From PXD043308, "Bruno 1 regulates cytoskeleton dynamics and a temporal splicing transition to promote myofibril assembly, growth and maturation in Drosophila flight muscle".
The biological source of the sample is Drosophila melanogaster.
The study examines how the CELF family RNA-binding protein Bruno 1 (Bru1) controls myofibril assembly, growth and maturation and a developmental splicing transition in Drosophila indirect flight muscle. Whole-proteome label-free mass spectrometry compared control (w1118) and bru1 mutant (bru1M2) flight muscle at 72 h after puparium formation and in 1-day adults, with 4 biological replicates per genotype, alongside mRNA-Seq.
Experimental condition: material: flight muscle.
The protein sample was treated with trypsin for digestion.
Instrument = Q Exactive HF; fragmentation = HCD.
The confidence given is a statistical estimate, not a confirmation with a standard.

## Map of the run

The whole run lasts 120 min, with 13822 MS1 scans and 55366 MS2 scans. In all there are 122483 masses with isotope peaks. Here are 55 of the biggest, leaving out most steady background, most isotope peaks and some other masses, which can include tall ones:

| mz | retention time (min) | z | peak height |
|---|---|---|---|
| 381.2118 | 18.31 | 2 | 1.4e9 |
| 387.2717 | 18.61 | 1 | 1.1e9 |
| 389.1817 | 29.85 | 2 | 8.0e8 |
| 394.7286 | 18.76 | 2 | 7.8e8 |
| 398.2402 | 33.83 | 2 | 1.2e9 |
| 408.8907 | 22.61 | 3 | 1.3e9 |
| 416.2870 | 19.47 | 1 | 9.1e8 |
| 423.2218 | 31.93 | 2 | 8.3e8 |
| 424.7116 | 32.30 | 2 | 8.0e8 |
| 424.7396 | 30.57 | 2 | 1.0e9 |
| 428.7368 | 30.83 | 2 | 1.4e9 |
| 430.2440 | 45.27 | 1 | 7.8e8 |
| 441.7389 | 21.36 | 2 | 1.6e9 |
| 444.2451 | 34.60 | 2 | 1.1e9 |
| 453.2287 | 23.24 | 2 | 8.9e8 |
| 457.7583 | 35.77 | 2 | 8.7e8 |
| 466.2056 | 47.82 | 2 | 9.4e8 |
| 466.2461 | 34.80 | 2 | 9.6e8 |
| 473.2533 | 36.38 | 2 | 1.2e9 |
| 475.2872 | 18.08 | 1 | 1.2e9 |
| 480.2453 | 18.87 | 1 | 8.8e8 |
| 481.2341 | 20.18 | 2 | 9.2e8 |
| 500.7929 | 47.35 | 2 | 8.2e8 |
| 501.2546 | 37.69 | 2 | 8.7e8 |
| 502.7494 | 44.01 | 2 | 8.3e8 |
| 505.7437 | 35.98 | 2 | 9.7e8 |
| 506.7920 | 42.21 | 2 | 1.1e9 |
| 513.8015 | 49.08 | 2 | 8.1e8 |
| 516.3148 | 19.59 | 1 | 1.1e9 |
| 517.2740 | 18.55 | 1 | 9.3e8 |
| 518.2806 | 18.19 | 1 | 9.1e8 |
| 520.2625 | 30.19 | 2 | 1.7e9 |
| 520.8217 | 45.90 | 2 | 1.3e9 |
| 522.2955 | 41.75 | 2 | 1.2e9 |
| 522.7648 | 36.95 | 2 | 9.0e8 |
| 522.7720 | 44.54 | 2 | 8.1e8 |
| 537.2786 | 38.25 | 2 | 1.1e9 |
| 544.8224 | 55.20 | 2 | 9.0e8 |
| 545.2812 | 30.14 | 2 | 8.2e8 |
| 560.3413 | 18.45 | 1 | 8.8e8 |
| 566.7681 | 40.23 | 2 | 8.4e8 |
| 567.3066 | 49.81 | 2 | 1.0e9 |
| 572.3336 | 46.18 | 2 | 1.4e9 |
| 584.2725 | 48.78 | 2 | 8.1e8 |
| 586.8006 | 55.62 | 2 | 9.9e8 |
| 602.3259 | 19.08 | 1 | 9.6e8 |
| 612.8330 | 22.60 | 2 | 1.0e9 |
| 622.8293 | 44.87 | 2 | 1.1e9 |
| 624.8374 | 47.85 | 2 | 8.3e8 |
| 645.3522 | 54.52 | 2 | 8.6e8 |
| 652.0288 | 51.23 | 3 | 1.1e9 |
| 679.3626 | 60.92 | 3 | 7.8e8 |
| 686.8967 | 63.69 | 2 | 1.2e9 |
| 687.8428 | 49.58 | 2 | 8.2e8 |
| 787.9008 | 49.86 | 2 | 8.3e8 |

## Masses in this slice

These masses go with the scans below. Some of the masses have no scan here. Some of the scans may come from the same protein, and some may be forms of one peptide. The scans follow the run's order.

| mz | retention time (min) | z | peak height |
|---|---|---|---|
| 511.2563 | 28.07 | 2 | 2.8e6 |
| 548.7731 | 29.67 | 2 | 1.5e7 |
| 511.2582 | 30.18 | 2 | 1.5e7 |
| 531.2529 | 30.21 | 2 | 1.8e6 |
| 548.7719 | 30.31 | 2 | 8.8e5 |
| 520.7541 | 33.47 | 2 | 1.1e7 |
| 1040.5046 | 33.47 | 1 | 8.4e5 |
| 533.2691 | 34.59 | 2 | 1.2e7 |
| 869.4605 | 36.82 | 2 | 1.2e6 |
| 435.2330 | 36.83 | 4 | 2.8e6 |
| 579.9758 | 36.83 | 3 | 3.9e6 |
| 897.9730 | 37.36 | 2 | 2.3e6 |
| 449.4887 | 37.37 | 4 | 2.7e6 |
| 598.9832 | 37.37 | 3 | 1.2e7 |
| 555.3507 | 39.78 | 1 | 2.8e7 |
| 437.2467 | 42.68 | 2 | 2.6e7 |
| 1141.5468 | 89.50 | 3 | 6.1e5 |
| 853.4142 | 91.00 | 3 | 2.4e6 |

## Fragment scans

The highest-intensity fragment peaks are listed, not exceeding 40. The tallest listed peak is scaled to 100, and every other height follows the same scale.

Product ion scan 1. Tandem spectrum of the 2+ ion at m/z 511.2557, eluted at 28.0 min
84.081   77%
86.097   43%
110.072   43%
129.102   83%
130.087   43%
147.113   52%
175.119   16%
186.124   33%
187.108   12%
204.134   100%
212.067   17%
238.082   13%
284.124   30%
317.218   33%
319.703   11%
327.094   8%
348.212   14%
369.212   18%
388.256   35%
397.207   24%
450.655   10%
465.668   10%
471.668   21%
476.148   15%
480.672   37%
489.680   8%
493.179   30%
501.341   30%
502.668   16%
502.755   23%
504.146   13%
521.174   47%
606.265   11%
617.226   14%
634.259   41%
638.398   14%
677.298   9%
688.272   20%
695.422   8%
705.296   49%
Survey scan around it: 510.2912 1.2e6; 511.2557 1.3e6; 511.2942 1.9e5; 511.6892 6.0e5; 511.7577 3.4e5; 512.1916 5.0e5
Interpretation: D(-18.01)NDGHLALGK (85%)
Protein: Glutathione S-transferase S1 (GstS1, P41043)
What each peak is: 147.113 -> y1 +K, 204.134 -> y2 +G, 317.218 -> y3 +L, 388.256 -> y4 +A, 501.341 -> y5 +L, 638.398 -> y6 +H, 319.703 -> y6^2, 695.422 -> y7 +G, 348.212 -> y7^2, 212.067 -> b2 +D(-18.01)N, 327.094 -> b3 +D, 521.174 -> b5 +GH, 634.259 -> b6 +L, 705.296 -> b7 +A, 129.102 -> y1-H2O, 130.087 -> y1-NH3, 186.124 -> y2-H2O, 187.108 -> y2-NH3, 504.146 -> b5-NH3, 617.226 -> b6-NH3, 688.272 -> b7-NH3, 493.179 -> a5, 606.265 -> a6, 677.298 -> a7, 84.081 -> imm K-NH3, 86.097 -> imm L/I, 110.072 -> imm H

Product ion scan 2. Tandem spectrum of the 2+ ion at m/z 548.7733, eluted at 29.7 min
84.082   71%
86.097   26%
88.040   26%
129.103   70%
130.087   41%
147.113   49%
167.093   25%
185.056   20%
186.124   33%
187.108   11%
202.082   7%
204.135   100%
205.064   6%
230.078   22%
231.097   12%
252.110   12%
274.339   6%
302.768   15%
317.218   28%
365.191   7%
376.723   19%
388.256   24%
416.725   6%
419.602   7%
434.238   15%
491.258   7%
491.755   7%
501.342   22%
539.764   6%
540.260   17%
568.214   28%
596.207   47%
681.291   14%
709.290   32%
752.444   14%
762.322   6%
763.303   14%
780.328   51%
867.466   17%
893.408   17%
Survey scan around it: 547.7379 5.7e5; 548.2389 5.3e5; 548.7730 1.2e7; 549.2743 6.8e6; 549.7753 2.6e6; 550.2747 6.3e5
Against scan 1, this peptide measures about 75.04 Da heavier. The peaks in common include scan 1's y1, y2, y3, y4 and y5. Moved by the same mass: scan 1's b5 to 596.207, b6 to 709.290, b7 to 780.328.
Interpretation: DNDGH(+57.02)LALGK (75%)
Protein: Glutathione S-transferase S1 (GstS1, P41043), if the peptide is right
What each peak is: 147.113 -> y1 +K, 204.135 -> y2 +G, 317.218 -> y3 +L, 388.256 -> y4 +A, 501.342 -> y5 +L, 752.444 -> y7 +GH(+57.02), 376.723 -> y7^2, 867.466 -> y8 +D, 434.238 -> y8^2, 491.258 -> y9^2 +N, 230.078 -> b2 +DN, 596.207 -> b5 +DGH(+57.02), 709.290 -> b6 +L, 780.328 -> b7 +A, 893.408 -> b8 +L, 129.103 -> y1-H2O, 130.087 -> y1-NH3, 186.124 -> y2-H2O, 187.108 -> y2-NH3, 762.322 -> b7-H2O, 763.303 -> b7-NH3, 88.040 -> a1, 202.082 -> a2, 568.214 -> a5, 681.291 -> a6, 539.764 -> precursor-H2O^2, 540.260 -> precursor-NH3^2, 252.110 -> internal GH(+57.02), 365.191 -> internal GH(+57.02)L, 84.082 -> imm K-NH3, 86.097 -> imm L/I, 491.755 -> y9^2 iso1

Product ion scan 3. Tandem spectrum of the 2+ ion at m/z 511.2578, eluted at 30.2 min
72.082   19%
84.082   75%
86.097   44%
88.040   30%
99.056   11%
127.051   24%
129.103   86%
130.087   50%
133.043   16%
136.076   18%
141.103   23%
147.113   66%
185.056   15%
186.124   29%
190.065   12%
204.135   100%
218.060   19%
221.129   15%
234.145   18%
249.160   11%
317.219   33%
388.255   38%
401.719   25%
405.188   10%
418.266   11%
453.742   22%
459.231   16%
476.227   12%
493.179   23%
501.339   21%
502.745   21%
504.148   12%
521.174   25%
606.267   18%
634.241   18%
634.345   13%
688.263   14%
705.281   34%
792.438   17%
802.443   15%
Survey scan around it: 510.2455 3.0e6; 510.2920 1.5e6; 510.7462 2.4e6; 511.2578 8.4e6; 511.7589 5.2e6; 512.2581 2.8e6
The same precursor as scan 1, but 2 min later. A modification may sit on another residue here, which would move the fragments between the two sites. Recurring here: that scan's b5, y1, y2, y3, y4 and y5.
Interpretation: DND(-18.01)GHLALGK (85%)
Protein: Glutathione S-transferase S1 (GstS1, P41043)
What each peak is: 147.113 -> y1 +K, 204.135 -> y2 +G, 317.219 -> y3 +L, 388.255 -> y4 +A, 501.339 -> y5 +L, 792.438 -> y8 +D(-18.01)GH, 453.742 -> y9^2 +N, 521.174 -> b5, 129.103 -> y1-H2O, 130.087 -> y1-NH3, 186.124 -> y2-H2O, 504.148 -> b5-NH3, 688.263 -> b7-NH3, 88.040 -> a1, 493.179 -> a5, 502.745 -> precursor-NH3^2, 405.188 -> internal D(-18.01)GHL, 84.082 -> imm K-NH3, 86.097 -> imm L/I

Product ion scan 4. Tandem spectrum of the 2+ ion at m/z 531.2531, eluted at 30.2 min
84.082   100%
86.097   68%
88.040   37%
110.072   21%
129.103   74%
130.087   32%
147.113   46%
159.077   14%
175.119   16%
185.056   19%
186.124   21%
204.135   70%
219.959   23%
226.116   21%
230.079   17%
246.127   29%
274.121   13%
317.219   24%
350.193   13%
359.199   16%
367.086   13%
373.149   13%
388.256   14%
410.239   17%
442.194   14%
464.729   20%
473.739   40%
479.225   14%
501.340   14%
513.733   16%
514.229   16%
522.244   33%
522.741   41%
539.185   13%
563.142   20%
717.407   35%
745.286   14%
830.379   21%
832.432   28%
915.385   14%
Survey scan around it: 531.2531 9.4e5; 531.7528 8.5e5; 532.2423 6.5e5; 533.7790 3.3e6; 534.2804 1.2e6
Against scan 3, this peptide measures about 39.99 Da heavier. Recurring here: scan 3's y1, y2, y3, y4 and y5. Shifted by that mass, divided by the ion's charge: that scan's y8 to 832.432, y9^2 to 473.739.
Interpretation: DNDGHLALGK and a sodium ion in place of a proton (+21.982 Da), position not fixed by the fragments (90%)
Protein: Glutathione S-transferase S1 (GstS1, P41043)
What each peak is: 147.113 -> y1 +K, 204.135 -> y2 +G, 317.219 -> y3 +L, 388.256 -> y4 +A, 501.340 -> y5 +L, 832.432 -> y8 +D(+21.98)GH, 473.739 -> y9^2 +N, 230.079 -> b2 +DN, 367.086 -> b3 +D(+21.98), 745.286 -> b7, 373.149 -> b7^2, 129.103 -> y1-H2O, 130.087 -> y1-NH3, 186.124 -> y2-H2O, 88.040 -> a1, 522.244 -> precursor-H2O^2, 522.741 -> precursor-NH3^2, 84.082 -> imm K-NH3, 86.097 -> imm L/I, 110.072 -> imm H

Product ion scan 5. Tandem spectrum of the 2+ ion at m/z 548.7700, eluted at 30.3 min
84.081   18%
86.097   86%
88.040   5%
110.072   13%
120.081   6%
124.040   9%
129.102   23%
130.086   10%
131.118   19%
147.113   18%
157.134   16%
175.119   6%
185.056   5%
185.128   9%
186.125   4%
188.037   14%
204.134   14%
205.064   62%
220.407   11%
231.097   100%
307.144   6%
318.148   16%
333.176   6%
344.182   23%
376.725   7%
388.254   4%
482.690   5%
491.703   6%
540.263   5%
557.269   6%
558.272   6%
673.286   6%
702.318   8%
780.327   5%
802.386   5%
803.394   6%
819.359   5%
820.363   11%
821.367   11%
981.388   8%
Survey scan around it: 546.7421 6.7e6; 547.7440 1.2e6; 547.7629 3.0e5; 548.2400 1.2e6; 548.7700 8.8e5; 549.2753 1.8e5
Interpretation: DNDGH(+57.02)LALGK (35%)
Protein: Glutathione S-transferase S1 (GstS1, P41043), if the peptide is right
What each peak is: 147.113 -> y1 +K, 204.134 -> y2 +G, 388.254 -> y4 +AL, 376.725 -> y7^2 +GH(+57.02)L, 780.327 -> b7, 129.102 -> y1-H2O, 130.086 -> y1-NH3, 186.125 -> y2-H2O, 88.040 -> a1, 540.263 -> precursor-NH3^2, 84.081 -> imm K-NH3, 86.097 -> imm L/I, 110.072 -> imm H

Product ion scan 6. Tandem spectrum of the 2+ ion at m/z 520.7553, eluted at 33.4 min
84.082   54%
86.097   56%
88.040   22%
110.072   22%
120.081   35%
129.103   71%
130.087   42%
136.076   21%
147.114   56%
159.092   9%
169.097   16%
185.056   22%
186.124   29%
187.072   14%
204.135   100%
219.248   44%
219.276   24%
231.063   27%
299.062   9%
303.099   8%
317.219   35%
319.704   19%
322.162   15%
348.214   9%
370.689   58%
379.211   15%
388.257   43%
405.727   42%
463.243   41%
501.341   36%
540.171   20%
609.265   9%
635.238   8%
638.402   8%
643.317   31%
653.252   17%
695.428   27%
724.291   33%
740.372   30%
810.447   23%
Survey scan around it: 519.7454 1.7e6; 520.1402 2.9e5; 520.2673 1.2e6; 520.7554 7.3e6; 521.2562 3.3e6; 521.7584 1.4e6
Compared with scan 3, this peptide measures about 19.00 Da heavier. The peaks in common include scan 3's y1, y2, y3, y4 and y5. Shifted by that mass, divided by the ion's charge: that scan's b5 to 540.171, y9^2 to 463.243.
Interpretation: DN(+0.98)DGHLALGK (99%)
Protein: Glutathione S-transferase S1 (GstS1, P41043)
What each peak is: 147.114 -> y1 +K, 204.135 -> y2 +G, 317.219 -> y3 +L, 388.257 -> y4 +A, 501.341 -> y5 +L, 638.402 -> y6 +H, 319.704 -> y6^2, 695.428 -> y7 +G, 348.214 -> y7^2, 810.447 -> y8 +D, 405.727 -> y8^2, 463.243 -> y9^2 +N(+0.98), 231.063 -> b2 +DN(+0.98), 540.171 -> b5 +DGH, 653.252 -> b6 +L, 724.291 -> b7 +A, 129.103 -> y1-H2O, 130.087 -> y1-NH3, 186.124 -> y2-H2O, 635.238 -> b6-H2O, 88.040 -> a1, 379.211 -> internal GHLA, 84.082 -> imm K-NH3, 86.097 -> imm L/I, 110.072 -> imm H

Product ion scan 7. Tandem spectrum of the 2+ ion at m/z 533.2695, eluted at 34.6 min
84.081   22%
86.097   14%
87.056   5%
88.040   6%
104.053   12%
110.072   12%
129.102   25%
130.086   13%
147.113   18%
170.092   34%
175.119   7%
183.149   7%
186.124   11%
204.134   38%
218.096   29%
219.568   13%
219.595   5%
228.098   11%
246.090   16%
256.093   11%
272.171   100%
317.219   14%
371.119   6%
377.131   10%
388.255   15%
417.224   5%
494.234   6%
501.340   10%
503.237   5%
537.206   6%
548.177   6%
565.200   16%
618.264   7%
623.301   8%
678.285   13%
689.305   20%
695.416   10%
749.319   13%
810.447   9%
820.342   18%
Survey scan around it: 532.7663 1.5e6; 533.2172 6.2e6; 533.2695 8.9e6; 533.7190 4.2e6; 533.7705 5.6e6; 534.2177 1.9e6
Compared with scan 4, this peptide measures about 4.03 Da heavier. Shared peaks include scan 4's y1, y2, y3, y4 and y5. Moved by the same mass: scan 4's b3 to 371.119, b7 to 749.319.
Interpretation: (+26.02)-DNDGHLALGK (90%)
Protein: Glutathione S-transferase S1 (GstS1, P41043)
What each peak is: 147.113 -> y1 +K, 204.134 -> y2 +G, 317.219 -> y3 +L, 388.255 -> y4 +A, 501.340 -> y5 +L, 695.416 -> y7 +GH, 810.447 -> y8 +D, 256.093 -> b2 +(+26.02)-DN, 371.119 -> b3 +D, 565.200 -> b5 +GH, 678.285 -> b6 +L, 749.319 -> b7 +A, 129.102 -> y1-H2O, 130.086 -> y1-NH3, 186.124 -> y2-H2O, 548.177 -> b5-NH3, 228.098 -> a2, 537.206 -> a5, 84.081 -> imm K-NH3, 86.097 -> imm L/I, 87.056 -> imm N, 88.040 -> imm D, 110.072 -> imm H

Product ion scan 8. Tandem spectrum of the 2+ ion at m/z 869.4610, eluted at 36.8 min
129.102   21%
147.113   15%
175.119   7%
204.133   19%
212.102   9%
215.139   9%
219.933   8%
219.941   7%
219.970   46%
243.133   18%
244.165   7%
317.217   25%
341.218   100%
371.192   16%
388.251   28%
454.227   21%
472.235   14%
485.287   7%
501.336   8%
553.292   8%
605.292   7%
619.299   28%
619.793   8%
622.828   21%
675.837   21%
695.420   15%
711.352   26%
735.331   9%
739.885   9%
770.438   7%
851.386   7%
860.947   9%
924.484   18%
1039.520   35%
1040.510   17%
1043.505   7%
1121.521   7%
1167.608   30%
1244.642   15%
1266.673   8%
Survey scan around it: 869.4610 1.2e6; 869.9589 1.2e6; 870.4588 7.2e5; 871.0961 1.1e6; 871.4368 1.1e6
Against scan 7, this peptide measures about 672.38 Da heavier. Recurring here: scan 7's y1, y2, y3, y4, y5 and y7. Moved by the same mass: that scan's b3 to 1043.505 (b9 here).
Interpretation: LEQTVKDNDGHLALGK (99%)
Protein: Glutathione S-transferase S1 (GstS1, P41043)
What each peak is: 147.113 -> y1 +K, 204.133 -> y2 +G, 317.217 -> y3 +L, 388.251 -> y4 +A, 501.336 -> y5 +L, 695.420 -> y7 +GH, 924.484 -> y9 +ND, 1039.520 -> y10 +D, 1167.608 -> y11 +K, 1266.673 -> y12 +V, 243.133 -> b2 +LE, 371.192 -> b3 +Q, 472.235 -> b4 +T, 1043.505 -> b9, 619.299 -> b11^2 +GH, 675.837 -> b12^2 +L, 711.352 -> b13^2 +A, 129.102 -> y1-H2O, 739.885 -> y14-NH3^2, 454.227 -> b4-H2O, 553.292 -> b5-H2O, 215.139 -> a2, 860.947 -> precursor-NH3^2

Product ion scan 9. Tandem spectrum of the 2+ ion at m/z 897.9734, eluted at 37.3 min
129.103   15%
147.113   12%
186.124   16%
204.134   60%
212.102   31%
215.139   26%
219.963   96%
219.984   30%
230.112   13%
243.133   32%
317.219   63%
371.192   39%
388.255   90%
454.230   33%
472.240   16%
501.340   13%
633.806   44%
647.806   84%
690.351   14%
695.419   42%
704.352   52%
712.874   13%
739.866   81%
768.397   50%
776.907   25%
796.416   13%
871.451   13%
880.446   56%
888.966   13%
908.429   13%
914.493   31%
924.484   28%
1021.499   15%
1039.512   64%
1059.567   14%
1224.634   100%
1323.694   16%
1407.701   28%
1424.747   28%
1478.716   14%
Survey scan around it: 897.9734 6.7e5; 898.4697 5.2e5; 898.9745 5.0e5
Relative to scan 8, this peptide measures about 57.02 Da heavier. Recurring here: that scan's y1, y2, y3, y4, y5, y7, y9 and y10. Shifted by that mass, divided by the ion's charge: scan 8's b11^2 to 647.806, b12^2 to 704.352, b13^2 to 739.866, y11 to 1224.634, y12 to 1323.694.
Interpretation: LEQTVK(+57.02)DNDGHLALGK (90%)
Protein: Glutathione S-transferase S1 (GstS1, P41043)
What each peak is: 147.113 -> y1 +K, 204.134 -> y2 +G, 317.219 -> y3 +L, 388.255 -> y4 +A, 501.340 -> y5 +L, 695.419 -> y7 +GH, 924.484 -> y9 +ND, 1039.512 -> y10 +D, 1224.634 -> y11 +K(+57.02), 1323.694 -> y12 +V, 1424.747 -> y13 +T, 712.874 -> y13^2, 776.907 -> y14^2 +Q, 243.133 -> b2 +LE, 371.192 -> b3 +Q, 472.240 -> b4 +T, 871.451 -> b7 +VK(+57.02)D, 647.806 -> b11^2, 704.352 -> b12^2 +L, 1478.716 -> b13 +A, 739.866 -> b13^2, 129.103 -> y1-H2O, 186.124 -> y2-H2O, 1021.499 -> y10-H2O, 768.397 -> y14-NH3^2, 454.230 -> b4-H2O, 215.139 -> a2, 888.966 -> precursor-H2O^2, 212.102 -> internal QT-H2O, 230.112 -> internal QT

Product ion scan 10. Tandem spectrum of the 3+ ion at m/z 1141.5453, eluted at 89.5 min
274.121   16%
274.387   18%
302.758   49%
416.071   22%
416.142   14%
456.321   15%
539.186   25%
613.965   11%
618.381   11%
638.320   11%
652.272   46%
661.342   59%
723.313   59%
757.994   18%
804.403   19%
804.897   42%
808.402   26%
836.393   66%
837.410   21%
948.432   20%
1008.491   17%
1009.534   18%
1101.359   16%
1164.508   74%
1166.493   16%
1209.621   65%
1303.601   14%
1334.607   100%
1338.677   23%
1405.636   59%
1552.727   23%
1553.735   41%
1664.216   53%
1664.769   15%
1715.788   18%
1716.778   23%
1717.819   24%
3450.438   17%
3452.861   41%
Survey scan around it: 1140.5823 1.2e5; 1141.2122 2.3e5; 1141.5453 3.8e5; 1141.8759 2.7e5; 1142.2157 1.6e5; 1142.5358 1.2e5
Interpretation: DNDGHLALGKLTWADVYFAGITDYMNYMVK as its M+1 isotope (90%)
Protein: Glutathione S-transferase S1 (GstS1, P41043)
What each peak is: 948.432 -> y7, 1164.508 -> y9 +TD, 1334.607 -> y11 +GI, 1405.636 -> y12 +A, 1552.727 -> y13 +F, 1715.788 -> y14 +Y, 539.186 -> b5, 652.272 -> b6 +L, 723.313 -> b7 +A, 836.393 -> b8 +L, 804.403 -> b15^2, 808.402 -> a8, 804.897 -> b15^2 iso1, 1553.735 -> y13 iso1, 1716.778 -> y14 iso1

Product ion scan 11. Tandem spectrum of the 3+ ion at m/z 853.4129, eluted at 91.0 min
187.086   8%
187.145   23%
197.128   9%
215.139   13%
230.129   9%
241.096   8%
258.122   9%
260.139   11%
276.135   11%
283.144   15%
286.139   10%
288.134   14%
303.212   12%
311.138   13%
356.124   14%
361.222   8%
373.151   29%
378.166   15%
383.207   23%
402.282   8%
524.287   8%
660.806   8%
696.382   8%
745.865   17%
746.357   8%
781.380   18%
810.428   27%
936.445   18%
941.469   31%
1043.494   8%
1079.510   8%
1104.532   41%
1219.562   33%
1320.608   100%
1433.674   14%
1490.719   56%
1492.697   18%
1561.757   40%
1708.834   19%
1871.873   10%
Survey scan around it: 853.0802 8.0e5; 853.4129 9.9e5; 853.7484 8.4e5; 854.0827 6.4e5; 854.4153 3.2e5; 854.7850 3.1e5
Interpretation: LTWADVYFAGITDYMNYMVKR as its M+1 isotope (99%)
Protein: Glutathione S-transferase S1 (GstS1, P41043)
What each peak is: 303.212 -> y2 +KR, 402.282 -> y3 +V, 696.382 -> y5 +YM, 810.428 -> y6 +N, 941.469 -> y7 +M, 1104.532 -> y8 +Y, 1219.562 -> y9 +D, 1320.608 -> y10 +T, 660.806 -> y10^2, 1433.674 -> y11 +I, 1490.719 -> y12 +G, 745.865 -> y12^2, 1561.757 -> y13 +A, 781.380 -> y13^2, 1708.834 -> y14 +F, 1871.873 -> y15 +Y, 936.445 -> y15^2, 1043.494 -> y17^2 +DV, 215.139 -> b2 +LT, 197.128 -> b2-H2O, 383.207 -> b3-H2O, 187.145 -> a2, 230.129 -> internal WA-CO, 258.122 -> internal WA, 260.139 -> internal TW-CO, 276.135 -> internal FAG, 283.144 -> internal YF-CO, 286.139 -> internal ADV, 288.134 -> internal TW, 311.138 -> internal YF, 373.151 -> internal WAD, 378.166 -> internal DVY

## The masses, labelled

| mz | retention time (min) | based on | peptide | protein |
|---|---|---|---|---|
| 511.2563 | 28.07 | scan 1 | D(-18.01)NDGHLALGK | GstS1 |
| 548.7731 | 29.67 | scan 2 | DNDGH(+57.02)LALGK (uncertain) | GstS1, if the peptide is right |
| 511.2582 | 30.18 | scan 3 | DND(-18.01)GHLALGK | GstS1 |
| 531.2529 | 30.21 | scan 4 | DNDGHLALGK plus a sodium ion in place of a proton (+21.982 Da), site not determined | GstS1 |
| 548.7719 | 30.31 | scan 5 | DNDGH(+57.02)LALGK (only a guess) | GstS1, if the peptide is right |
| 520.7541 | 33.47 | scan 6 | DN(+0.98)DGHLALGK | GstS1 |
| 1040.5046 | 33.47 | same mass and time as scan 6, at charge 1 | DN(+0.98)DGHLALGK | GstS1 |
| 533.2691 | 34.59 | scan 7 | (+26.02)-DNDGHLALGK | GstS1 |
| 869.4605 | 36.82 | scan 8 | LEQTVKDNDGHLALGK | GstS1 |
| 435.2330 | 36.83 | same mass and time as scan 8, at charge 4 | LEQTVKDNDGHLALGK | GstS1 |
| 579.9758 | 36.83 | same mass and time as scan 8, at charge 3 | LEQTVKDNDGHLALGK | GstS1 |
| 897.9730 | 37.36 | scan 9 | LEQTVK(+57.02)DNDGHLALGK | GstS1 |
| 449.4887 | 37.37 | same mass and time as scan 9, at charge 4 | LEQTVK(+57.02)DNDGHLALGK | GstS1 |
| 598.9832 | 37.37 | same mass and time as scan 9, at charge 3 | LEQTVK(+57.02)DNDGHLALGK | GstS1 |
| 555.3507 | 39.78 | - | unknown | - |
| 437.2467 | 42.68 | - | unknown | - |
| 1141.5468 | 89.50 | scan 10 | DNDGHLALGKLTWADVYFAGITDYMNYMVK as its M+1 isotope | GstS1 |
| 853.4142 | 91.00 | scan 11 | LTWADVYFAGITDYMNYMVKR as its M+1 isotope | GstS1 |

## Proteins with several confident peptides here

- Scans 1, 3, 4, 6, 7, 8, 9, 10 and 11: 4 peptides of Glutathione S-transferase S1 (GstS1, P41043). These scans cover residues 179-215 of its 249 residues. Scans 2 and 5 may belong here too.